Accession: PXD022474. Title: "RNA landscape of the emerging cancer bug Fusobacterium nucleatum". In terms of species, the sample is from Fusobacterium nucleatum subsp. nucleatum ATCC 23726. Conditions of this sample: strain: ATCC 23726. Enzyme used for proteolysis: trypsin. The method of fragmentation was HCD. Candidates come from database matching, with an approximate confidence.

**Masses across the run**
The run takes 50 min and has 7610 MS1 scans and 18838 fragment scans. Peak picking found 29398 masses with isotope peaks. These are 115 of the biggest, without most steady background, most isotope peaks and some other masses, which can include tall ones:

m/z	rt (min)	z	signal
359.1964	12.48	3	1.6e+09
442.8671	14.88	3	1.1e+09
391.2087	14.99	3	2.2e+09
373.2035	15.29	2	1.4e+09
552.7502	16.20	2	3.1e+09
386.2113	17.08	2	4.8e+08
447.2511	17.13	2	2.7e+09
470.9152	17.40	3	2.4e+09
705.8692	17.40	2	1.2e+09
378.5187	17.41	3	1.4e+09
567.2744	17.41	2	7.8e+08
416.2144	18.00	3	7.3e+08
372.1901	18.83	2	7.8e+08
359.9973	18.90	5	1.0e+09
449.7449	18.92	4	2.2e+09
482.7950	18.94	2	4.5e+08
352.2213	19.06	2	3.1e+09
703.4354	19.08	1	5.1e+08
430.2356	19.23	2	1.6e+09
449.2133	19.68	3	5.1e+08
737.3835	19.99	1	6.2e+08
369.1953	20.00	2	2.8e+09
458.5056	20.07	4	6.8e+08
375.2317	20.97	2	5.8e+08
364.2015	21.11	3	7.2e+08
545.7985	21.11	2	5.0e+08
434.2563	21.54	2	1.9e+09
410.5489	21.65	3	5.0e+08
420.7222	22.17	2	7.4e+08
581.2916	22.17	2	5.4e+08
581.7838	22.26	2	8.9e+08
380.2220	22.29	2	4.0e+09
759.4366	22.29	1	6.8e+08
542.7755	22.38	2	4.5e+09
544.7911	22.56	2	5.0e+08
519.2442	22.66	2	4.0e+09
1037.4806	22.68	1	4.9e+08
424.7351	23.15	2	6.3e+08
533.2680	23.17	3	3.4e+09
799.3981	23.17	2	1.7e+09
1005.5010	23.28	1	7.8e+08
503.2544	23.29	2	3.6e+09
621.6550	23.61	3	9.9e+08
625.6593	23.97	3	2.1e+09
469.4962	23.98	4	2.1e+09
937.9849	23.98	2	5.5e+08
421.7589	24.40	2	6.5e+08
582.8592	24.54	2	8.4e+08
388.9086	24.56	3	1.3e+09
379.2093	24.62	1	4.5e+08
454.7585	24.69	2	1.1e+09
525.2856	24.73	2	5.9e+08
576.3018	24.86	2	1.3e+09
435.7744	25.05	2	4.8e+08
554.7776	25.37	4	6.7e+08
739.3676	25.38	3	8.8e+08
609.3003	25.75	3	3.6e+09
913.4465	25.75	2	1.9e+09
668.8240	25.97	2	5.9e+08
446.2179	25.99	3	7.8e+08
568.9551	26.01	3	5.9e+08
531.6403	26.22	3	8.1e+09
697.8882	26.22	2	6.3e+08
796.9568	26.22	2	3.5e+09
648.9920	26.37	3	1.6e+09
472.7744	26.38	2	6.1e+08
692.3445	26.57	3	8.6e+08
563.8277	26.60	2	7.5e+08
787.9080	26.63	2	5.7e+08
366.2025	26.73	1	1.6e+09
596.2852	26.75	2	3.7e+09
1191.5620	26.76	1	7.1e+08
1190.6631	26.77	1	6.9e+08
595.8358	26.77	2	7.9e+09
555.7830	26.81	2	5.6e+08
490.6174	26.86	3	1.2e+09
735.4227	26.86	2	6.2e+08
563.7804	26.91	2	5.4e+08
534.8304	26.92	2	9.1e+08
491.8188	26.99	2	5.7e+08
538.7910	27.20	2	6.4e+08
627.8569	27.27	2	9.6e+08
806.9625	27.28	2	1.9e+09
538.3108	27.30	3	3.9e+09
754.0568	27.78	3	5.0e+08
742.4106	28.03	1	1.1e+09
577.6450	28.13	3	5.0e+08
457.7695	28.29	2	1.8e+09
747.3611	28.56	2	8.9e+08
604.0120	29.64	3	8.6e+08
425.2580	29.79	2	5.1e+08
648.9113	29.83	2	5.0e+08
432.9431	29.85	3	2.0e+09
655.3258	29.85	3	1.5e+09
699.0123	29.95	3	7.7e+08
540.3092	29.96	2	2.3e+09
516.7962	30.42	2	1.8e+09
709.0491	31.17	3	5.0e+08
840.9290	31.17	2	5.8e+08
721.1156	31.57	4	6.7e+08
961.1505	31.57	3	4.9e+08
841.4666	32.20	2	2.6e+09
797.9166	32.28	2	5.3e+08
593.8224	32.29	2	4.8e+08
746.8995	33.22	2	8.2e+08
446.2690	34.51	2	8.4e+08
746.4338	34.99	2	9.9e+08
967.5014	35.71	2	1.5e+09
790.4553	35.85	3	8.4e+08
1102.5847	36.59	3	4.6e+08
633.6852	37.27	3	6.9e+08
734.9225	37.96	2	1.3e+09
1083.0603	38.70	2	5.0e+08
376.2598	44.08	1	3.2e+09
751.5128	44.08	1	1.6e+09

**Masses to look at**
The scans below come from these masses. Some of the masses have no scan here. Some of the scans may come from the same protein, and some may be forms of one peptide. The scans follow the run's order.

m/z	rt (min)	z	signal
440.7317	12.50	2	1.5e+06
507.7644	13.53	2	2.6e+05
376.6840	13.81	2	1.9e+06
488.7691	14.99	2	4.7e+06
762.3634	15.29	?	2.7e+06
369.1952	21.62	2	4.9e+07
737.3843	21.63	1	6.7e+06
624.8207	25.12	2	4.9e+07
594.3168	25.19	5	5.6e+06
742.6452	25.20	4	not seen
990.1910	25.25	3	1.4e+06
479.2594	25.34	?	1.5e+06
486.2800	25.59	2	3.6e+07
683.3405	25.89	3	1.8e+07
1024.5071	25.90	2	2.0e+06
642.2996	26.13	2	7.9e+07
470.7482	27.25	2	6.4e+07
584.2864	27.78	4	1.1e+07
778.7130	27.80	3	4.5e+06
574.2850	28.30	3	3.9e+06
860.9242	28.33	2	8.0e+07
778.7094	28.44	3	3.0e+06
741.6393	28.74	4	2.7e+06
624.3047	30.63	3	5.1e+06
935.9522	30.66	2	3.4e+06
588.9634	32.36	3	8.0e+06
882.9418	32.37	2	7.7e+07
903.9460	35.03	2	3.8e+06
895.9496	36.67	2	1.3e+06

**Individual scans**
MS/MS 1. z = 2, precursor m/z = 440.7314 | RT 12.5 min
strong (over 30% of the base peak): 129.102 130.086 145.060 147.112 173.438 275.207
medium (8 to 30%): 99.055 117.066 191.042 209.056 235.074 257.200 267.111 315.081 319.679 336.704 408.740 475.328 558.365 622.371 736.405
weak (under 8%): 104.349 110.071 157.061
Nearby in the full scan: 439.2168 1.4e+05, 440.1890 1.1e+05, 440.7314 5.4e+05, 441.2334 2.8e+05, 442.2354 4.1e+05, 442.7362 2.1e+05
Top hit: GSNM[+15.9949]SIKK
Match confidence: very strong, 99%
Source protein: YARHG domain-containing protein (HMPREF0397_1238, D5RDF3)
Identified fragments: 117.066 -> a2, 129.102 -> y1-H2O, 130.086 -> y1-NH3, 145.060 -> b2, 147.112 -> y1, 235.074 -> int. M[+15.9949]S, 257.200 -> y2-H2O, 275.207 -> y2, 475.328 -> y4, 558.365 -> y5-CH4SO, 622.371 -> y5, 736.405 -> y6

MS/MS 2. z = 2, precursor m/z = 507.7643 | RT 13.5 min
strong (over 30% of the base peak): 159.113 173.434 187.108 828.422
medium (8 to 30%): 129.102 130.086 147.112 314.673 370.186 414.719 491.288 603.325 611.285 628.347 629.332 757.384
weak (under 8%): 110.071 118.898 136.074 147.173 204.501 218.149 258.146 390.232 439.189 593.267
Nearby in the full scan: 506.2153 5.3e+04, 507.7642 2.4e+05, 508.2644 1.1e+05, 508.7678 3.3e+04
Top hit: SVAEHTTAAK
Match confidence: very strong, 99%
Source protein: FAD dependent oxidoreductase (fixC, D5REM2)
Identified fragments: 110.071 -> H immonium, 129.102 -> y1-H2O, 130.086 -> y1-NH3, 147.112 -> y1, 159.113 -> a2, 187.108 -> b2, 218.149 -> y2, 258.146 -> b3, 314.673 -> y6++, 370.186 -> y7-H2O++, 390.232 -> y4, 414.719 -> y8++, 491.288 -> y5, 628.347 -> y6, 757.384 -> y7, 828.422 -> y8

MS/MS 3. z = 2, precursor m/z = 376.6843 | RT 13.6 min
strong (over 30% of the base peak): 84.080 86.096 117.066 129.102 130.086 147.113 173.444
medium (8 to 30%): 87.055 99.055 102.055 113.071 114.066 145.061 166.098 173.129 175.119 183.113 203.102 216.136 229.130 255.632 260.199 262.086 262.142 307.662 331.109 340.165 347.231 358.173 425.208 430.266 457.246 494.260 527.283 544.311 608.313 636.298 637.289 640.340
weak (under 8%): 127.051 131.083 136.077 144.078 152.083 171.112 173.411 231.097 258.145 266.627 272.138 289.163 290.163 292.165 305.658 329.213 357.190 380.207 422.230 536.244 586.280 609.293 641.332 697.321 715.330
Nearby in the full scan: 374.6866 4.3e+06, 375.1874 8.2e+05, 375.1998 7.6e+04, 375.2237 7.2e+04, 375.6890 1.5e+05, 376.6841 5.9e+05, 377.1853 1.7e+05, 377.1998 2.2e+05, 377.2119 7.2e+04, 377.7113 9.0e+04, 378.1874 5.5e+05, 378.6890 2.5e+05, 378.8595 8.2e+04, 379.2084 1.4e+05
Compared with scan 1, this peptide measures about 128.09 Da lighter. The peaks in common include that scan's b2 and y1. Shifted by that mass: that scan's y4 to 347.231 (y3 here), y6 to 608.313 (y5 here).
Top hit: GSNM[+15.9949]SIK
Match confidence: very strong, 99%
Source protein: YARHG domain-containing protein (HMPREF0397_1238, D5RDF3)
Identified fragments: 84.080 -> K-NH3 immonium, 86.096 -> L/I immonium, 87.055 -> N immonium, 117.066 -> a2, 127.051 -> b2-H2O, 129.102 -> y1-H2O, 130.086 -> y1-NH3, 145.061 -> b2, 147.113 -> y1, 260.199 -> y2, 329.213 -> y3-H2O, 347.231 -> y3, 430.266 -> y4-CH4SO, 494.260 -> y4, 544.311 -> y5-CH4SO, 608.313 -> y5

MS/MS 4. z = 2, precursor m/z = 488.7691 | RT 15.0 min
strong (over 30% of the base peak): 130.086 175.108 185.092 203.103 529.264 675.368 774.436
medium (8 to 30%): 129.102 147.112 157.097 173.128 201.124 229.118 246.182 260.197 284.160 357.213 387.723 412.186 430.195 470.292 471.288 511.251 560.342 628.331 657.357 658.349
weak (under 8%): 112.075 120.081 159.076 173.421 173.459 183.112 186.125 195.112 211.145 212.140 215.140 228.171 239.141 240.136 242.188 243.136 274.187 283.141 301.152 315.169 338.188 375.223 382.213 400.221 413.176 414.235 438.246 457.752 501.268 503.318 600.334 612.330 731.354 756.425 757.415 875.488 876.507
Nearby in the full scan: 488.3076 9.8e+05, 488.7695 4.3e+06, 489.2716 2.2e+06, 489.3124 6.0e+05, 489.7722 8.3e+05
Top hit: TTVN[+0.9840]GKEVK
Match confidence: very strong, 99%
Source protein: YARHG domain-containing protein (HMPREF0397_1238, D5RDF3)
Identified fragments: 129.102 -> y1-H2O, 130.086 -> y1-NH3, 147.112 -> y1, 173.128 -> int. TV-CO, 175.108 -> a2, 183.112 -> int. TV-H2O, 185.092 -> b2-H2O, 186.125 -> int. GK, 201.124 -> int. TV, 203.103 -> b2, 228.171 -> y2-H2O, 229.118 -> int. EV, 246.182 -> y2, 284.160 -> b3-H2O, 301.152 -> int. N[+0.9840]GK, 315.169 -> int. GKE, 338.188 -> y6++, 357.213 -> y3-H2O, 375.223 -> y3, 387.723 -> y7++, 400.221 -> int. VN[+0.9840]GK, 414.235 -> int. GKEV, 430.195 -> int. N[+0.9840]GKE, 438.246 -> y8++, 503.318 -> y4, 560.342 -> y5, 657.357 -> y6-H2O, 675.368 -> y6, 731.354 -> b7, 756.425 -> y7-H2O, 757.415 -> y7-NH3, 774.436 -> y7, 875.488 -> y8

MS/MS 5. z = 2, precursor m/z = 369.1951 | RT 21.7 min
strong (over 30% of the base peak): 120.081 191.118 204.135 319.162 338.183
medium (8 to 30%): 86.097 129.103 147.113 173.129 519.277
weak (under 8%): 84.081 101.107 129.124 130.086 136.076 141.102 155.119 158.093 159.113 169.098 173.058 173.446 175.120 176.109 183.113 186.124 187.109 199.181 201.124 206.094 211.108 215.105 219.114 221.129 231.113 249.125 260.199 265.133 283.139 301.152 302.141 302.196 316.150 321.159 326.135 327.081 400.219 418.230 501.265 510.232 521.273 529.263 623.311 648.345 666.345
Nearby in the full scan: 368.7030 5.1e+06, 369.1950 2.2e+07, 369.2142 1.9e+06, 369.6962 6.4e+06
Top hit: AFTVDGK
Match confidence: very strong, 99%
Source protein: FAD dependent oxidoreductase (fixC, D5REM2)
Identified fragments: 84.081 -> K-NH3 immonium, 101.107 -> K immonium, 120.081 -> F immonium, 129.103 -> y1-H2O, 130.086 -> y1-NH3, 147.113 -> y1, 173.058 -> int. DG, 173.129 -> int. TV-CO, 183.113 -> int. TV-H2O, 186.124 -> y2-H2O, 187.109 -> y2-NH3, 191.118 -> a2, 201.124 -> int. TV, 204.135 -> y2, 215.105 -> int. VD, 219.114 -> b2, 221.129 -> int. FT-CO, 231.113 -> int. FT-H2O, 249.125 -> int. FT, 301.152 -> y3-H2O, 316.150 -> int. TVD, 319.162 -> y3, 400.219 -> y4-H2O, 418.230 -> y4, 501.265 -> y5-H2O, 519.277 -> y5, 666.345 -> y6

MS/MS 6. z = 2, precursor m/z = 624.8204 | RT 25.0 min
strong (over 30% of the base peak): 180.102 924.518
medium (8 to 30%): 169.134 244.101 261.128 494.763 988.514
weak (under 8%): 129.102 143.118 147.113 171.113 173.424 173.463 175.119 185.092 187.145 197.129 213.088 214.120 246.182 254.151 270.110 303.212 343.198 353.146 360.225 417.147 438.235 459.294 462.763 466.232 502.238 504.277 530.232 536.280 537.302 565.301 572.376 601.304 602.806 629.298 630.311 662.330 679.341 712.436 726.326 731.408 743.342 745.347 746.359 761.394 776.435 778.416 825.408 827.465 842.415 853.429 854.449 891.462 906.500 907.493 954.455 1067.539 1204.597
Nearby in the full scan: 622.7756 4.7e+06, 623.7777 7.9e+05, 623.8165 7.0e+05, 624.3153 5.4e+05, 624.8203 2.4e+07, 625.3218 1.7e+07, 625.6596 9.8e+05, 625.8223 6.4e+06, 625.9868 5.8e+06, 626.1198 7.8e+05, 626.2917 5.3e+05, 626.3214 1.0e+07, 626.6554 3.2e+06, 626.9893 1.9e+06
Top hit: LM[+15.9949]PDGM[+15.9949]LVNVK
Match confidence: very strong, 99%
Source protein: YARHG domain-containing protein (HMPREF0397_1238, D5RDF3)
Identified fragments: 129.102 -> y1-H2O, 147.113 -> y1, 197.129 -> b2-CH4SO, 246.182 -> y2, 261.128 -> b2, 270.110 -> int. PDG, 343.198 -> y3-NH3, 360.225 -> y3, 417.147 -> int. M[+15.9949]PDG, 459.294 -> y4, 462.763 -> y9-CH4SO++, 466.232 -> b5-CH4SO, 494.763 -> y9++, 502.238 -> a5, 530.232 -> b5, 572.376 -> y5, 629.298 -> int. PDGM[+15.9949]LV, 712.436 -> y7-CH4SO, 776.435 -> y7, 827.465 -> y8-CH4SO, 891.462 -> y8, 924.518 -> y9-CH4SO, 988.514 -> y9

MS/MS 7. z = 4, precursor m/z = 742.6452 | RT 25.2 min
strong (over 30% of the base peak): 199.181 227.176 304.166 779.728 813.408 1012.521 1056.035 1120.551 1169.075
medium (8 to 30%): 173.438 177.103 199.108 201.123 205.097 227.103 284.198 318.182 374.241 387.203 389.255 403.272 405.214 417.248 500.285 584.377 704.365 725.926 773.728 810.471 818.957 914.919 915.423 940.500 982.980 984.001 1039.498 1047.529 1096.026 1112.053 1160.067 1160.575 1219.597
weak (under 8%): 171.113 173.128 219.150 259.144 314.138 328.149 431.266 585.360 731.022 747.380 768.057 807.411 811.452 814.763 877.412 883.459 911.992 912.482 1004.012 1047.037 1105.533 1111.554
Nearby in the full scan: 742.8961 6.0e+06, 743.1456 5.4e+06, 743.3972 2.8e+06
Top hit: IIGFVTPESGSGGEGEGKGNRKPEPLNIK
Match confidence: very strong, 99%
Source protein: YARHG domain-containing protein (HMPREF0397_1238, D5RDF3)
Identified fragments: 171.113 -> int. IG, 173.128 -> int. VT-CO, 177.103 -> int. GF-CO, 199.108 -> int. TP, 199.181 -> a2, 201.123 -> int. VT, 205.097 -> int. GF, 227.103 -> int. PE, 227.176 -> b2, 284.198 -> b3, 304.166 -> int. GFV, 318.182 -> int. IGF, 328.149 -> int. TPE, 374.241 -> y3, 403.272 -> a4, 405.214 -> int. GFVT, 417.248 -> int. IGFV, 431.266 -> b4, 584.377 -> y5, 704.365 -> y21+++, 725.926 -> y13++, 747.380 -> y22+++, 779.728 -> y23+++, 810.471 -> y7, 813.408 -> y24+++, 818.957 -> y15++, 911.992 -> y17++, 940.500 -> y18++, 984.001 -> y19++, 1004.012 -> y20-NH3++, 1012.521 -> y20++, 1047.037 -> y21-H2O++, 1047.529 -> y21-NH3++, 1056.035 -> y21++, 1111.554 -> y22-H2O++, 1112.053 -> y22-NH3++, 1120.551 -> y22++, 1160.067 -> y23-H2O++, 1160.575 -> y23-NH3++, 1169.075 -> y23++, 1219.597 -> y24++

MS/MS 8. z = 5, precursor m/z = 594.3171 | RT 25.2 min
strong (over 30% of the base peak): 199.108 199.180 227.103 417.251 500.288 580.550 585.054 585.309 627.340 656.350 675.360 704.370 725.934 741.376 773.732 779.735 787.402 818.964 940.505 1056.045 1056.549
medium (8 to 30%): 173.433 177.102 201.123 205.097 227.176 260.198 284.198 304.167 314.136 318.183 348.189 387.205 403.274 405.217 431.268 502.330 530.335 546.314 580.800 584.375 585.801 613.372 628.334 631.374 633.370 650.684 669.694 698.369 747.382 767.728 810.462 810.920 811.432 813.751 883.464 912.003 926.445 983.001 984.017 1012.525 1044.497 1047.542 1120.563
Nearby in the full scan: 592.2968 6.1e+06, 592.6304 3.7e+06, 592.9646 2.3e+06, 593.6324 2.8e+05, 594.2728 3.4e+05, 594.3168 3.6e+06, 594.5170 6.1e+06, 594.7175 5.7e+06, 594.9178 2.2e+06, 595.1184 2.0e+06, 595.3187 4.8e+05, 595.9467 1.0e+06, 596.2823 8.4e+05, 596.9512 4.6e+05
Same neutral mass as scan 7, at another charge and at about the same time. The peaks in common include that scan's y18++, y19++, y20++, y21++, y21+++, y22++, y22+++ and y23+++.
Top hit: IIGFVTPESGSGGEGEGKGNRKPEPLNIK
Match confidence: very strong, 99%
Source protein: YARHG domain-containing protein (HMPREF0397_1238, D5RDF3)
Identified fragments: 177.102 -> int. GF-CO, 199.108 -> int. TP, 199.180 -> a2, 201.123 -> int. VT, 205.097 -> int. GF, 227.103 -> int. PE, 227.176 -> b2, 260.198 -> y2, 284.198 -> b3, 304.167 -> int. GFV, 314.136 -> int. PES, 318.183 -> int. IGF, 403.274 -> a4, 405.217 -> int. GFVT, 417.251 -> int. IGFV, 431.268 -> b4, 530.335 -> b5, 546.314 -> y15+++, 584.375 -> y5, 613.372 -> b6-H2O, 627.340 -> y18+++, 631.374 -> b6, 633.370 -> y11++, 656.350 -> y19+++, 675.360 -> y20+++, 704.370 -> y21+++, 725.934 -> y13++, 747.382 -> y22+++, 779.735 -> y23+++, 810.462 -> y7, 818.964 -> y15++, 912.003 -> y17++, 940.505 -> y18++, 984.017 -> y19++, 1012.525 -> y20++, 1047.542 -> y21-NH3++, 1056.045 -> y21++, 1056.549 -> y21++ isotope, 1120.563 -> y22++

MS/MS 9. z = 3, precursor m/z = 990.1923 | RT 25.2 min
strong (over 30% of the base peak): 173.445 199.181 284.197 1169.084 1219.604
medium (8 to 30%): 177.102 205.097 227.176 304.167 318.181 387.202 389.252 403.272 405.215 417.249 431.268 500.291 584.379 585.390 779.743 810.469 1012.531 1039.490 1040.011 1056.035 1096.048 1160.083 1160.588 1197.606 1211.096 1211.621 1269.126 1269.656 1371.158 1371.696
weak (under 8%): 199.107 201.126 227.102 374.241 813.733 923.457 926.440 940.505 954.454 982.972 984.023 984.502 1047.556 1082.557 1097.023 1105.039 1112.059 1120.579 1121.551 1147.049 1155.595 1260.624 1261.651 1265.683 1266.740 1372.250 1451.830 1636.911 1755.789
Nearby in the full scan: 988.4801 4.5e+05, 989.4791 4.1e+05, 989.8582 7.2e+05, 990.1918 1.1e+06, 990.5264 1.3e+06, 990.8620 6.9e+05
Top hit: IIGFVTPESGSGGEGEGKGNRKPEPLNIK with an M+1 precursor
Match confidence: very strong, 99%
Source protein: YARHG domain-containing protein (HMPREF0397_1238, D5RDF3)
Identified fragments: 177.102 -> int. GF-CO, 199.107 -> int. TP, 199.181 -> a2, 201.126 -> int. VT, 205.097 -> int. GF, 227.102 -> int. PE, 227.176 -> b2, 284.197 -> b3, 304.167 -> int. GFV, 318.181 -> int. IGF, 374.241 -> y3, 403.272 -> a4, 405.215 -> int. GFVT, 417.249 -> int. IGFV, 431.268 -> b4, 584.379 -> y5, 810.469 -> y7, 940.505 -> y18++, 984.023 -> y19++, 1012.531 -> y20++, 1056.035 -> y21++, 1112.059 -> y22-NH3++, 1120.579 -> y22++, 1160.083 -> y23-H2O++, 1160.588 -> y23-NH3++, 1169.084 -> y23++, 1211.096 -> y24-NH3++, 1219.604 -> y24++, 1260.624 -> y25-NH3++, 1636.911 -> y15

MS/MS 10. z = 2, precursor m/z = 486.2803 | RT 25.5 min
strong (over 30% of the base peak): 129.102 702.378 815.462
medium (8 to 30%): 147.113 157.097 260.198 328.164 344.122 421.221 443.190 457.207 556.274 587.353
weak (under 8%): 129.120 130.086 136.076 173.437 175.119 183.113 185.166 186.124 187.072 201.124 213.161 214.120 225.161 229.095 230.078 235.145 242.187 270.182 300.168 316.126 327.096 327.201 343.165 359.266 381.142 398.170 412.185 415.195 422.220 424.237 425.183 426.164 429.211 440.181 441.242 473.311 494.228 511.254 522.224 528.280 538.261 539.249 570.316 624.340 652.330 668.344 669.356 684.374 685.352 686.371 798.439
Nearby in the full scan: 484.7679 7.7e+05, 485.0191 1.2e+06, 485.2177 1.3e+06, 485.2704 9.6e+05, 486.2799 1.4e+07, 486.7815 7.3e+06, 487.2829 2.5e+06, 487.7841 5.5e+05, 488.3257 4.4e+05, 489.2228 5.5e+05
Top hit: GVLDNNVIK
Match confidence: very strong, 99%
Source protein: YARHG domain-containing protein (HMPREF0397_1238, D5RDF3)
Identified fragments: 129.102 -> a2, 130.086 -> y1-NH3, 147.113 -> y1, 157.097 -> b2, 185.166 -> int. VL-CO, 186.124 -> int. NV-CO, 213.161 -> int. VL, 214.120 -> int. NV, 229.095 -> int. NN, 230.078 -> int. DN, 242.187 -> a3, 260.198 -> y2, 270.182 -> b3, 327.201 -> int. NVI, 328.164 -> int. NNV, 344.122 -> int. DNN, 359.266 -> y3, 443.190 -> int. DNNV, 457.207 -> int. LDNN, 473.311 -> y4, 587.353 -> y5, 684.374 -> y6-H2O, 685.352 -> y6-NH3, 702.378 -> y6, 798.439 -> y7-NH3, 815.462 -> y7

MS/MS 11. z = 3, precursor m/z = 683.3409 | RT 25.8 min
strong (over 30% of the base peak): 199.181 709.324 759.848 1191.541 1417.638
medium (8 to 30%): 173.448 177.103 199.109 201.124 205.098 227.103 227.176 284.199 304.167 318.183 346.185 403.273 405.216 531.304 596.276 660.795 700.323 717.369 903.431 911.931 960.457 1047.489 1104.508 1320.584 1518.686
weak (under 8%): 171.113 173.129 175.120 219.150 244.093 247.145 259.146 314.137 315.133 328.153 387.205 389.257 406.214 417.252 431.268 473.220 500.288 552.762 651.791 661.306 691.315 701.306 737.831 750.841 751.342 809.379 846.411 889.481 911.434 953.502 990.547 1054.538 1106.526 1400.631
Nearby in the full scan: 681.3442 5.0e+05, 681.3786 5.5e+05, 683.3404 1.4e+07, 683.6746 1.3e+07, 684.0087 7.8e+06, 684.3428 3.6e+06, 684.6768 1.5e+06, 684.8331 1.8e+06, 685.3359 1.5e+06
Against scan 8, the neutral mass is about 919.55 Da lighter. The peaks in common include scan 8's b2, b3 and b4. Shifted by that mass, divided by the ion's charge: that scan's y20++ to 552.762 (y12++ here), y21++ to 596.276 (y13++ here), y22++ to 660.795 (y14++ here).
Top hit: IIGFVTPESGSGGEGEGKGNR
Match confidence: very strong, 99%
Source protein: YARHG domain-containing protein (HMPREF0397_1238, D5RDF3)
Identified fragments: 171.113 -> int. IG, 173.129 -> int. VT-CO, 175.120 -> y1, 177.103 -> int. GF-CO, 199.109 -> int. TP, 199.181 -> a2, 201.124 -> int. VT, 205.098 -> int. GF, 219.150 -> int. FV-CO, 227.103 -> int. PE, 227.176 -> b2, 244.093 -> int. GGE, 247.145 -> int. FV, 284.199 -> b3, 304.167 -> int. GFV, 314.137 -> int. PES, 318.183 -> int. IGF, 328.153 -> int. TPE, 346.185 -> y3, 403.273 -> a4, 405.216 -> int. GFVT, 417.252 -> int. IGFV, 431.268 -> b4, 531.304 -> y5, 552.762 -> y12++, 596.276 -> y13++, 651.791 -> y14-H2O++, 660.795 -> y14++, 700.323 -> y15-H2O++, 709.324 -> y15++, 717.369 -> y7, 750.841 -> y16-H2O++, 751.342 -> y16-H2O++ isotope, 759.848 -> y16++, 809.379 -> y17++, 846.411 -> y8, 903.431 -> y9, 911.434 -> y19++, 911.931 -> y19++ isotope, 960.457 -> y10, 1047.489 -> y11, 1104.508 -> y12, 1191.541 -> y13, 1320.584 -> y14, 1417.638 -> y15, 1518.686 -> y16

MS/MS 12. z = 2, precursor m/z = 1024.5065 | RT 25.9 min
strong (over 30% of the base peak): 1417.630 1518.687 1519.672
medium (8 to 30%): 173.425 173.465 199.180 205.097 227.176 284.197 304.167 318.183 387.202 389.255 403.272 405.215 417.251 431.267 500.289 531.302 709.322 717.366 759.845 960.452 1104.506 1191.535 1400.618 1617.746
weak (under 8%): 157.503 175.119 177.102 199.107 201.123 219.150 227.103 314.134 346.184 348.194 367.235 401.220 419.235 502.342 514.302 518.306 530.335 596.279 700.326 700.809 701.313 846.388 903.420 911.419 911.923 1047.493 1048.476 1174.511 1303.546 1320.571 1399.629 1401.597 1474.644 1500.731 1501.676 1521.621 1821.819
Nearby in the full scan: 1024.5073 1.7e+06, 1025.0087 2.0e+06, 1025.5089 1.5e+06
Same neutral mass as scan 11, at another charge and at about the same time. The peaks in common include scan 11's y13, y13++, y14, y15, y15++, y16, y16++ and y19++.
Top hit: IIGFVTPESGSGGEGEGKGNR
Match confidence: very strong, 99%
Source protein: YARHG domain-containing protein (HMPREF0397_1238, D5RDF3)
Identified fragments: 175.119 -> y1, 177.102 -> int. GF-CO, 199.107 -> int. TP, 199.180 -> a2, 201.123 -> int. VT, 205.097 -> int. GF, 227.103 -> int. PE, 227.176 -> b2, 284.197 -> b3, 304.167 -> int. GFV, 314.134 -> int. PES, 318.183 -> int. IGF, 346.184 -> y3, 348.194 -> int. FVT, 403.272 -> a4, 405.215 -> int. GFVT, 417.251 -> int. IGFV, 431.267 -> b4, 502.342 -> a5, 530.335 -> b5, 531.302 -> y5, 596.279 -> y13++, 700.809 -> y15-NH3++, 701.313 -> y15-NH3++ isotope, 709.322 -> y15++, 717.366 -> y7, 759.845 -> y16++, 903.420 -> y9, 911.419 -> y19++, 911.923 -> y19++ isotope, 960.452 -> y10, 1047.493 -> y11, 1104.506 -> y12, 1174.511 -> y13-NH3, 1191.535 -> y13, 1303.546 -> y14-NH3, 1320.571 -> y14, 1399.629 -> y15-H2O, 1400.618 -> y15-NH3, 1417.630 -> y15, 1518.687 -> y16, 1617.746 -> y17, 1821.819 -> y19

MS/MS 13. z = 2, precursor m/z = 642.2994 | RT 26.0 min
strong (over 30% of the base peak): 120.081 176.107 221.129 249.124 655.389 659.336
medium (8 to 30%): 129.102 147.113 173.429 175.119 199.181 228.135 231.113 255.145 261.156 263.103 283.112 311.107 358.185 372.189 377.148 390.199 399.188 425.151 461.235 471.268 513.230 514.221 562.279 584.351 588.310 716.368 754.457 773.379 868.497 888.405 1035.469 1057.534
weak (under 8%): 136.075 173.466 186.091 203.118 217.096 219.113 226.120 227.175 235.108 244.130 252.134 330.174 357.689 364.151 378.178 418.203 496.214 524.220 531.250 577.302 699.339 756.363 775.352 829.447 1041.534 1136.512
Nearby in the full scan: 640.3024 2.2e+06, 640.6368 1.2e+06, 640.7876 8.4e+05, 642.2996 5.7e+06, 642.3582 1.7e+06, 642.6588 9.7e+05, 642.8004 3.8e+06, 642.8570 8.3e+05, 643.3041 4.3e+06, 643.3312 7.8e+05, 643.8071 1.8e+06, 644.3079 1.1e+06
Top hit: FTFDNPTAENK
Match confidence: very strong, 99%
Source protein: YARHG domain-containing protein (HMPREF0397_1238, D5RDF3)
Identified fragments: 120.081 -> F immonium, 129.102 -> y1-H2O, 147.113 -> y1, 221.129 -> a2, 231.113 -> b2-H2O, 235.108 -> int. FD-CO, 244.130 -> y2-NH3, 249.124 -> b2, 261.156 -> y2, 263.103 -> int. FD, 330.174 -> y6++, 364.151 -> int. TFD, 372.189 -> y3-H2O, 377.148 -> int. FDN, 378.178 -> b3-H2O, 390.199 -> y3, 399.188 -> int. PTAE, 461.235 -> y4, 513.230 -> int. PTAEN, 562.279 -> y5, 659.336 -> y6, 756.363 -> y7-NH3, 773.379 -> y7, 888.405 -> y8, 1035.469 -> y9, 1136.512 -> y10

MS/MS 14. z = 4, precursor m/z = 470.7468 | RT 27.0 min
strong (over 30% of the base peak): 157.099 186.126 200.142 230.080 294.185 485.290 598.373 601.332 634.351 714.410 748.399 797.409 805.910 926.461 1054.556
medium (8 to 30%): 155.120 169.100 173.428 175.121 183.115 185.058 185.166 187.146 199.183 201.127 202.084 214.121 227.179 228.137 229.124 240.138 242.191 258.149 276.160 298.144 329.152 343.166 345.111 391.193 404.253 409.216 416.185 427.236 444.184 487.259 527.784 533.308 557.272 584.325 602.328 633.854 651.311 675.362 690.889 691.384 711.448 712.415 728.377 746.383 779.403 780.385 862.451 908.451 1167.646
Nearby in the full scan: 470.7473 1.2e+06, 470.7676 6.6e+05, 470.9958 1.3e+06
Top hit: GVLDN[+0.9840]NVIKEYTEKEK
Match confidence: weak, 55%
Runners-up: GVLDNN[+0.9840]VIKEYTEKEK [weak, 40%]
Source protein: YARHG domain-containing protein (HMPREF0397_1238, D5RDF3)
Identified fragments for the leading candidate: 157.099 -> b2, 242.191 -> a3, 258.149 -> y2-H2O, 276.160 -> y2, 329.152 -> int. N[+0.9840]NV, 345.111 -> int. DN[+0.9840]N, 404.253 -> y3, 527.784 -> y8++, 533.308 -> y4, 584.325 -> y9++, 633.854 -> y10++, 634.351 -> y5, 690.889 -> y11++, 748.399 -> y12++, 779.403 -> y6-H2O, 780.385 -> y6-NH3, 797.409 -> y6, 805.910 -> y13++, 862.451 -> y14++, 908.451 -> y7-H2O, 926.461 -> y7, 1054.556 -> y8, 1167.646 -> y9

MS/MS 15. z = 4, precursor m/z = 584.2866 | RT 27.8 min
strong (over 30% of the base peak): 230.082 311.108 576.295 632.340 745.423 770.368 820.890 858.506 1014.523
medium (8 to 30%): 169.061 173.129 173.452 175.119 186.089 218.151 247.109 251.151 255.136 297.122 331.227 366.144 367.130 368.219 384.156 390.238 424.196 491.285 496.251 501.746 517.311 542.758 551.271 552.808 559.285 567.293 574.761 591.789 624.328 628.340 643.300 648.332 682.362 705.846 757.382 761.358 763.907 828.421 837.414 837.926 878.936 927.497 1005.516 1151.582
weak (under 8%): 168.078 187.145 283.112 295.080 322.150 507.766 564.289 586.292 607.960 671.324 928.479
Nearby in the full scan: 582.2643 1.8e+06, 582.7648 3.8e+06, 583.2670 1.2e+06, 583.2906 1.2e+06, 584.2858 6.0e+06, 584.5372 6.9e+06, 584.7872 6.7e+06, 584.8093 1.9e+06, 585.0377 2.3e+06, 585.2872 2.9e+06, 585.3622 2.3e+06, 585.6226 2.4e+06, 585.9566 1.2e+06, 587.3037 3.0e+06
Against scan 2, the neutral mass is about 1319.60 Da heavier. The peaks in common include scan 2's y2, y4, y5, y6, y7 and y8.
Top hit: QGQSLM[+15.9949]M[+15.9949]YVIHSVAEHTTAAK
Match confidence: very strong, 99%
Source protein: FAD dependent oxidoreductase (fixC, D5REM2)
Identified fragments: 168.078 -> b2-H2O, 169.061 -> b2-NH3, 186.089 -> b2, 218.151 -> y2, 297.122 -> b3-NH3, 384.156 -> b4-NH3, 390.238 -> y4, 491.285 -> y5, 496.251 -> b5-H2O, 507.766 -> y10++, 567.293 -> y11-H2O++, 576.295 -> y11++, 624.328 -> y12-NH3++, 628.340 -> y6, 643.300 -> b6-H2O, 682.362 -> y13++, 757.382 -> y7, 763.907 -> y14++, 828.421 -> y8, 837.414 -> y15++, 927.497 -> y9, 1014.523 -> y10, 1151.582 -> y11
Likely also present: YM[+15.9949]IIDTAGIR, 2+, precursor 584.81. Ions: 175.119 -> y1, 311.108 -> b2, 517.311 -> y5, 632.340 -> y6, 745.423 -> y7, 858.506 -> y8

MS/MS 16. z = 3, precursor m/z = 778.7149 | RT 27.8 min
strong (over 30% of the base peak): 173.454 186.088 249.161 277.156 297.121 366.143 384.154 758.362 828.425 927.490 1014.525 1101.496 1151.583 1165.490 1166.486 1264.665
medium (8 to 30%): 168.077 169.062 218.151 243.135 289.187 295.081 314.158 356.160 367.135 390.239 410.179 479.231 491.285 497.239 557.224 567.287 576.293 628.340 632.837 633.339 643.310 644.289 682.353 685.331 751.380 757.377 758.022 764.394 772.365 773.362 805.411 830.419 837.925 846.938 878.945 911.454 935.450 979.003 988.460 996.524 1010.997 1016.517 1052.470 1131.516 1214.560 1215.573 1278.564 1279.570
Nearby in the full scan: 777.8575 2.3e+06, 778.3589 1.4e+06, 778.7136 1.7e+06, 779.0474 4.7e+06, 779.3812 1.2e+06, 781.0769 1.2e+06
The same neutral mass as scan 15, at another charge and at about the same time. Shared peaks include that scan's y5, y6, y7, y8, y9, y10, y11 and y11++.
Top hit: QGQSLM[+15.9949]M[+15.9949]YVIHSVAEHTTAAK
Match confidence: very strong, 99%
Source protein: FAD dependent oxidoreductase (fixC, D5REM2)
Identified fragments: 168.077 -> b2-H2O, 169.062 -> b2-NH3, 186.088 -> b2, 218.151 -> y2, 289.187 -> y3, 295.081 -> int. M[+15.9949]M[+15.9949], 297.121 -> b3-NH3, 384.154 -> b4-NH3, 390.239 -> y4, 491.285 -> y5, 497.239 -> b5-NH3, 567.287 -> y11-H2O++, 576.293 -> y11++, 628.340 -> y6, 632.837 -> y12++, 633.339 -> y12++ isotope, 757.377 -> y7, 828.425 -> y8, 927.490 -> y9, 979.003 -> y18-CH4SO++, 996.524 -> y10-H2O, 1010.997 -> y18++, 1014.525 -> y10, 1052.470 -> b9-H2O, 1151.583 -> y11, 1264.665 -> y12

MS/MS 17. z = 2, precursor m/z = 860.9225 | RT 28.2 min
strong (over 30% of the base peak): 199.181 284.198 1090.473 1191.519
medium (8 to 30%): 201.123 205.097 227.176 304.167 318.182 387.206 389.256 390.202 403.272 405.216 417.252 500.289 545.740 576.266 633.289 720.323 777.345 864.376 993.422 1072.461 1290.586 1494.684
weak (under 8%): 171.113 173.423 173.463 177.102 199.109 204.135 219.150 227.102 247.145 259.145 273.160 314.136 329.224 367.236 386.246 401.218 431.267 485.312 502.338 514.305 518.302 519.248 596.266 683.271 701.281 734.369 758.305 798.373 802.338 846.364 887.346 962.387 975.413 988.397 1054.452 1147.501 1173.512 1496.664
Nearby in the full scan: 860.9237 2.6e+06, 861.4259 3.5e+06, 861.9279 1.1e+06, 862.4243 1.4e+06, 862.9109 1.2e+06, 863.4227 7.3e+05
Relative to scan 12, the neutral mass is about 327.17 Da lighter. Recurring here: scan 12's b2, b3 and b4. Shifted by that mass: scan 12's y5 to 204.135 (y2 here), y7 to 390.202 (y4 here), y9 to 576.266 (y6 here), y10 to 633.289 (y7 here), y11 to 720.323 (y8 here).
Top hit: IIGFVTPESGSGGEGEGK
Match confidence: very strong, 99%
Source protein: YARHG domain-containing protein (HMPREF0397_1238, D5RDF3)
Identified fragments: 171.113 -> int. IG, 177.102 -> int. GF-CO, 199.109 -> int. TP, 199.181 -> a2, 201.123 -> int. VT, 204.135 -> y2, 205.097 -> int. GF, 219.150 -> int. FV-CO, 227.102 -> int. PE, 227.176 -> b2, 247.145 -> int. FV, 284.198 -> b3, 304.167 -> int. GFV, 314.136 -> int. PES, 318.182 -> int. IGF, 390.202 -> y4, 403.272 -> a4, 405.216 -> int. GFVT, 417.252 -> int. IGFV, 431.267 -> b4, 519.248 -> y5, 545.740 -> y12++, 576.266 -> y6, 596.266 -> y13++, 633.289 -> y7, 720.323 -> y8, 777.345 -> y9, 846.364 -> y10-H2O, 864.376 -> y10, 975.413 -> y11-H2O, 993.422 -> y11, 1072.461 -> y12-H2O, 1090.473 -> y12, 1173.512 -> y13-H2O, 1191.519 -> y13, 1290.586 -> y14, 1494.684 -> y16

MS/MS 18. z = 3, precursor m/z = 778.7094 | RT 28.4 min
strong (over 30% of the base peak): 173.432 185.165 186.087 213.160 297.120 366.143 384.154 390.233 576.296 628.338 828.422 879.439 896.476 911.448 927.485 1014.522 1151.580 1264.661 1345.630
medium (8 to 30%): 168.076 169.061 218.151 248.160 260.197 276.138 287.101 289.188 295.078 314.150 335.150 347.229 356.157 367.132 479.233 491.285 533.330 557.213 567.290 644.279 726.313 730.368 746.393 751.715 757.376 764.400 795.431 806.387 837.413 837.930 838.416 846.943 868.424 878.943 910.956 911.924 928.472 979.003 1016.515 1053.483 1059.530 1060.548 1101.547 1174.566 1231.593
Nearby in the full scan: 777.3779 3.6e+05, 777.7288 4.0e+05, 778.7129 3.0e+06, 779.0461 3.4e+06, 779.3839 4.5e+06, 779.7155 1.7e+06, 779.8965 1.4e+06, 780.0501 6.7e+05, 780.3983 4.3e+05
Same neutral mass as scan 15, at another charge. Recurring here: scan 15's y6, y7, y8, y9, y10, y11, y11++ and y15++.
Top hit: QGQSLM[+15.9949]M[+15.9949]YVIHSVAEHTTAAK
Match confidence: very strong, 99%
Source protein: FAD dependent oxidoreductase (fixC, D5REM2)
Identified fragments: 168.076 -> b2-H2O, 169.061 -> b2-NH3, 185.165 -> int. VI-CO, 186.087 -> b2, 213.160 -> int. VI, 218.151 -> y2, 289.188 -> y3, 295.078 -> int. M[+15.9949]M[+15.9949], 297.120 -> b3-NH3, 314.150 -> b3, 384.154 -> b4-NH3, 390.233 -> y4, 491.285 -> y5, 557.213 -> int. M[+15.9949]M[+15.9949]YV, 567.290 -> y11-H2O++, 576.296 -> y11++, 628.338 -> y6, 644.279 -> b6-NH3, 757.376 -> y7, 828.422 -> y8, 837.413 -> y15++, 927.485 -> y9, 1014.522 -> y10, 1151.580 -> y11, 1264.661 -> y12

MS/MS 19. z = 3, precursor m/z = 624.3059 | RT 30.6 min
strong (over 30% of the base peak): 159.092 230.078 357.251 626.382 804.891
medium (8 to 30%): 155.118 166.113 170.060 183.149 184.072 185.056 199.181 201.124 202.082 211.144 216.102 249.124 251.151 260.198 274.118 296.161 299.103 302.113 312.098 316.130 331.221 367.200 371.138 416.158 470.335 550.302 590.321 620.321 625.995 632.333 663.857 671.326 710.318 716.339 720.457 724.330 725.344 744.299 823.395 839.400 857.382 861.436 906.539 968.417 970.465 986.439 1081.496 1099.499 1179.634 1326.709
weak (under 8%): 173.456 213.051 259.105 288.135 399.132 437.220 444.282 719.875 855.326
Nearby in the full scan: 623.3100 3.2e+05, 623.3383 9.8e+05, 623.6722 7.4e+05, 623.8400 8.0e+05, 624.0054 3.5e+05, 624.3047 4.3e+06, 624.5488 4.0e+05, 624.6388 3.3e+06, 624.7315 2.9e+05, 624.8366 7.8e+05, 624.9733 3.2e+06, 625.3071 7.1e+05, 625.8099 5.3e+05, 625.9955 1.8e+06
Top hit: NDWEFGSEGEHIIPLK
Match confidence: very strong, 99%
Source protein: YARHG domain-containing protein (HMPREF0397_1238, D5RDF3)
Identified fragments: 159.092 -> W immonium, 202.082 -> a2, 213.051 -> b2-NH3, 230.078 -> b2, 260.198 -> y2, 357.251 -> y3, 399.132 -> b3-NH3, 416.158 -> b3, 470.335 -> y4, 590.321 -> y11++, 663.857 -> y12++, 906.539 -> y8, 1179.634 -> y11, 1326.709 -> y12

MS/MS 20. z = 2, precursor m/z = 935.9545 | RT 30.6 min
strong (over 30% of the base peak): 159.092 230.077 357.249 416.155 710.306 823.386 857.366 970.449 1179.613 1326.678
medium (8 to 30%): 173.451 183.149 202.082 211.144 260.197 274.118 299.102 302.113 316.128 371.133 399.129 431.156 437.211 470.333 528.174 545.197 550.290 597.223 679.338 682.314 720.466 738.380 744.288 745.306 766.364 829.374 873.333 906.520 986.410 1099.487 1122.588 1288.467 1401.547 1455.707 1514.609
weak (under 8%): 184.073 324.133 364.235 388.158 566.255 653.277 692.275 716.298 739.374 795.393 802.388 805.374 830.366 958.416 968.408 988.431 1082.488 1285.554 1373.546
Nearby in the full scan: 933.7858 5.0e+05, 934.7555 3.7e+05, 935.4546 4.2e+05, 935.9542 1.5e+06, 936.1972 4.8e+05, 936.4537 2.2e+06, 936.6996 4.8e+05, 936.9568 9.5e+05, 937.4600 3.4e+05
Same neutral mass as scan 19, at another charge and at about the same time. Recurring here: that scan's b2, b3, y2, y3 and y4.
Top hit: NDWEFGSEGEHIIPLK
Match confidence: very strong, 99%
Source protein: YARHG domain-containing protein (HMPREF0397_1238, D5RDF3)
Identified fragments: 159.092 -> W immonium, 183.149 -> int. IP-CO, 202.082 -> a2, 211.144 -> int. IP, 230.077 -> b2, 260.197 -> y2, 274.118 -> int. DW-CO, 302.113 -> int. DW, 316.128 -> int. WE, 357.249 -> y3, 364.235 -> int. HII, 388.158 -> a3, 399.129 -> b3-NH3, 416.155 -> b3, 431.156 -> int. DWE, 437.211 -> int. GEHI, 470.333 -> y4, 528.174 -> b4-NH3, 545.197 -> b4, 692.275 -> b5, 720.466 -> y6, 1288.467 -> b11, 1401.547 -> b12

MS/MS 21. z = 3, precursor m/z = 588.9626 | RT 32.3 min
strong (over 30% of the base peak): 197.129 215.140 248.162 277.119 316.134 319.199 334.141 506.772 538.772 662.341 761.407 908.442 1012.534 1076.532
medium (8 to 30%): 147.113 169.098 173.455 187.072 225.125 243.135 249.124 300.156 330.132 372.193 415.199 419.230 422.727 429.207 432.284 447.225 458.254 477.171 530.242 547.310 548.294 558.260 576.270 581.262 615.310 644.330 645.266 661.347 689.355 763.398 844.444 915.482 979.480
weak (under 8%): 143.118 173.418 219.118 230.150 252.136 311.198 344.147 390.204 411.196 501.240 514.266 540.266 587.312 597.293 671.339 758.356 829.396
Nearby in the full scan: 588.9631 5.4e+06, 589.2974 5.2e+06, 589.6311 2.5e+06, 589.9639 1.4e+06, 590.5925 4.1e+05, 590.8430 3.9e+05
Top hit: EIFEGLPAM[+15.9949]VDDIATK
Match confidence: very strong, 99%
Source protein: FAD dependent oxidoreductase (fixC, D5REM2)
Identified fragments: 147.113 -> y1, 169.098 -> int. PA, 187.072 -> int. EG, 215.140 -> a2, 225.125 -> b2-H2O, 230.150 -> y2-H2O, 243.135 -> b2, 248.162 -> y2, 249.124 -> int. FE-CO, 277.119 -> int. FE, 300.156 -> int. EGL, 316.134 -> int. PAM[+15.9949], 319.199 -> y3, 330.132 -> int. VDD, 334.141 -> int. FEG, 344.147 -> int. DDI, 372.193 -> b3-H2O, 390.204 -> b3, 432.284 -> y4, 447.225 -> int. IFEG, 501.240 -> b4-H2O, 506.772 -> y10-CH4SO++, 538.772 -> y10++, 547.310 -> y5, 558.260 -> b5-H2O, 576.270 -> b5, 615.310 -> y12-NH3++, 644.330 -> y6-H2O, 662.341 -> y6, 671.339 -> b6-H2O, 689.355 -> b6, 761.407 -> y7, 844.444 -> y8-CH4SO, 908.442 -> y8, 915.482 -> y9-CH4SO, 979.480 -> y9, 1012.534 -> y10-CH4SO, 1076.532 -> y10

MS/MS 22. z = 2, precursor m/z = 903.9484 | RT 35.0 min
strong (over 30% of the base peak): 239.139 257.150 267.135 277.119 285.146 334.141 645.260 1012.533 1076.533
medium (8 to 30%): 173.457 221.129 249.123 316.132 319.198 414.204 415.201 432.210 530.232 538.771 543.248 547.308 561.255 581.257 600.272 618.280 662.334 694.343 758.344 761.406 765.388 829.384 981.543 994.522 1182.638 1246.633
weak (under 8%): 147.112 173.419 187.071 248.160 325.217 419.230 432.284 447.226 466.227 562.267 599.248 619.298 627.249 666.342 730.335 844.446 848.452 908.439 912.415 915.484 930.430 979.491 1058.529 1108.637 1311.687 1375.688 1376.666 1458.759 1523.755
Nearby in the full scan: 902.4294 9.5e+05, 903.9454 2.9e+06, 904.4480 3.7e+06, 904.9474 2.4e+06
Against scan 21, this peptide measures about 42.02 Da heavier. Recurring here: that scan's y4, y5, y6, y7, y8, y9, y10 and y10++. Shifted by that mass: scan 21's b2 to 285.146, b3 to 432.210, b5 to 618.280.
Top hit: [+42.0106]-EIFEGLPAM[+15.9949]VDDIATK
Match confidence: moderate, 65%
Source protein: FAD dependent oxidoreductase (fixC, D5REM2), if the peptide is right
Identified fragments: 147.112 -> y1, 187.071 -> int. EG, 248.160 -> y2, 249.123 -> int. FE-CO, 257.150 -> a2, 267.135 -> b2-H2O, 277.119 -> int. FE, 285.146 -> b2, 316.132 -> int. PAM[+15.9949], 319.198 -> y3, 334.141 -> int. FEG, 414.204 -> b3-H2O, 415.201 -> int. PAM[+15.9949]V, 432.210 -> b3, 432.284 -> y4, 447.226 -> int. IFEG, 530.232 -> int. PAM[+15.9949]VD, 538.771 -> y10++, 543.248 -> b4-H2O, 547.308 -> y5, 561.255 -> b4, 600.272 -> b5-H2O, 618.280 -> b5, 645.260 -> int. PAM[+15.9949]VDD, 662.334 -> y6, 761.406 -> y7, 844.446 -> y8-CH4SO, 908.439 -> y8, 915.484 -> y9-CH4SO, 979.491 -> y9, 1012.533 -> y10-CH4SO, 1058.529 -> y10-H2O, 1076.533 -> y10, 1182.638 -> y12-CH4SO, 1246.633 -> y12, 1311.687 -> y13-CH4SO, 1375.688 -> y13, 1458.759 -> y14-CH4SO

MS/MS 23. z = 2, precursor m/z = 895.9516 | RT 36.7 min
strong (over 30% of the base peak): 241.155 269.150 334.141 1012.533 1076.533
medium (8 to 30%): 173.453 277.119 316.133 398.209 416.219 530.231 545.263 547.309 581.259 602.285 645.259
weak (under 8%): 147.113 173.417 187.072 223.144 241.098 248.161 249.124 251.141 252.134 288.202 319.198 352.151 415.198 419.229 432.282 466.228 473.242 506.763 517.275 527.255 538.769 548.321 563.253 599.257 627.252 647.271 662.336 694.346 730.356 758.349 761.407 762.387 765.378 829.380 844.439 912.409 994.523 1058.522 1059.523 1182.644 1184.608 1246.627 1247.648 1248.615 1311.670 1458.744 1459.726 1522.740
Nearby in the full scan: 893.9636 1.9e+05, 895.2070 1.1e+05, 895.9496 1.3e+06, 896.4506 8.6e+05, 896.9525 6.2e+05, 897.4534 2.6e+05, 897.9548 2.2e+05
Relative to scan 21, the neutral mass is about 26.02 Da heavier. Recurring here: that scan's y2, y3, y4, y5, y6, y7, y10 and y10++. Moved by the same mass: that scan's b2 to 269.150, b3 to 416.219, b5 to 602.285.
Top hit: [+26.0157]-EIFEGLPAM[+15.9949]VDDIATK
Match confidence: strong, 90%
Source protein: FAD dependent oxidoreductase (fixC, D5REM2)
Identified fragments: 147.113 -> y1, 187.072 -> int. EG, 241.155 -> a2, 248.161 -> y2, 249.124 -> int. FE-CO, 251.141 -> b2-H2O, 269.150 -> b2, 277.119 -> int. FE, 316.133 -> int. PAM[+15.9949], 319.198 -> y3, 334.141 -> int. FEG, 398.209 -> b3-H2O, 416.219 -> b3, 432.282 -> y4, 527.255 -> b4-H2O, 530.231 -> int. PAM[+15.9949]VD, 538.769 -> y10++, 545.263 -> b4, 547.309 -> y5, 602.285 -> b5, 645.259 -> int. PAM[+15.9949]VDD, 662.336 -> y6, 761.407 -> y7, 844.439 -> y8-CH4SO, 1012.533 -> y10-CH4SO, 1058.522 -> y10-H2O, 1059.523 -> y10-H2O isotope, 1076.533 -> y10, 1182.644 -> y12-CH4SO, 1246.627 -> y12, 1458.744 -> y14-CH4SO, 1522.740 -> y14

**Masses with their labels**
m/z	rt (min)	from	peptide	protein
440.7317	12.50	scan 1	GSNM[+15.9949]SIKK	YARHG domain-containing protein (D5RDF3)
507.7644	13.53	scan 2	SVAEHTTAAK	fixC
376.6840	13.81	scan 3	GSNM[+15.9949]SIK	YARHG domain-containing protein (D5RDF3)
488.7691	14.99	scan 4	TTVN[+0.9840]GKEVK	YARHG domain-containing protein (D5RDF3)
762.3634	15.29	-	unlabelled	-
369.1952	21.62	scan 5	AFTVDGK	fixC
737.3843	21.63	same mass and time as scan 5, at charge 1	AFTVDGK	fixC
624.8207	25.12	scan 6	LM[+15.9949]PDGM[+15.9949]LVNVK	YARHG domain-containing protein (D5RDF3)
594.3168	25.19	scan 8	IIGFVTPESGSGGEGEGKGNRKPEPLNIK	YARHG domain-containing protein (D5RDF3)
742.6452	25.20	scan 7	IIGFVTPESGSGGEGEGKGNRKPEPLNIK	YARHG domain-containing protein (D5RDF3)
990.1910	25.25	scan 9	IIGFVTPESGSGGEGEGKGNRKPEPLNIK with an M+1 precursor	YARHG domain-containing protein (D5RDF3)
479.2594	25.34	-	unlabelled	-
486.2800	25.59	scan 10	GVLDNNVIK	YARHG domain-containing protein (D5RDF3)
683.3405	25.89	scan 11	IIGFVTPESGSGGEGEGKGNR	YARHG domain-containing protein (D5RDF3)
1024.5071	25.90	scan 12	IIGFVTPESGSGGEGEGKGNR	YARHG domain-containing protein (D5RDF3)
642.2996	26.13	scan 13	FTFDNPTAENK	YARHG domain-containing protein (D5RDF3)
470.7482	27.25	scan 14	GVLDN[+0.9840]NVIKEYTEKEK (site uncertain)	YARHG domain-containing protein (D5RDF3)
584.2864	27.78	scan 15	QGQSLM[+15.9949]M[+15.9949]YVIHSVAEHTTAAK	fixC
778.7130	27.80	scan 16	QGQSLM[+15.9949]M[+15.9949]YVIHSVAEHTTAAK	fixC
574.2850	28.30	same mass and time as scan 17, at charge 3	IIGFVTPESGSGGEGEGK	YARHG domain-containing protein (D5RDF3)
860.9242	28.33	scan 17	IIGFVTPESGSGGEGEGK	YARHG domain-containing protein (D5RDF3)
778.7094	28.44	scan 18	QGQSLM[+15.9949]M[+15.9949]YVIHSVAEHTTAAK	fixC
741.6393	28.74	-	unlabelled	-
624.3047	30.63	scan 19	NDWEFGSEGEHIIPLK	YARHG domain-containing protein (D5RDF3)
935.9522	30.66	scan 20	NDWEFGSEGEHIIPLK	YARHG domain-containing protein (D5RDF3)
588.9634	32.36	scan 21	EIFEGLPAM[+15.9949]VDDIATK	fixC
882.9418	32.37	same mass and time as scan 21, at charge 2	EIFEGLPAM[+15.9949]VDDIATK	fixC
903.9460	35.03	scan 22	[+42.0106]-EIFEGLPAM[+15.9949]VDDIATK (uncertain)	fixC, if the peptide is right
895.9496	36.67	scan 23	[+26.0157]-EIFEGLPAM[+15.9949]VDDIATK	fixC

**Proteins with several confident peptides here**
- Scans 1, 3, 4, 6, 7, 8, 9, 10, 11, 12, 13, 14, 17, 19 and 20: 11 peptides of YARHG domain-containing protein (HMPREF0397_1238, D5RDF3). These scans cover residues 25-48, 55-105, 109-117 and 130-145 of its 395 residues.
- Scans 2, 5, 15, 16, 18, 21 and 23: 4 peptides of FAD dependent oxidoreductase (fixC, D5REM2). These scans cover residues 376-419 of its 431 residues. Scan 22 may belong here too.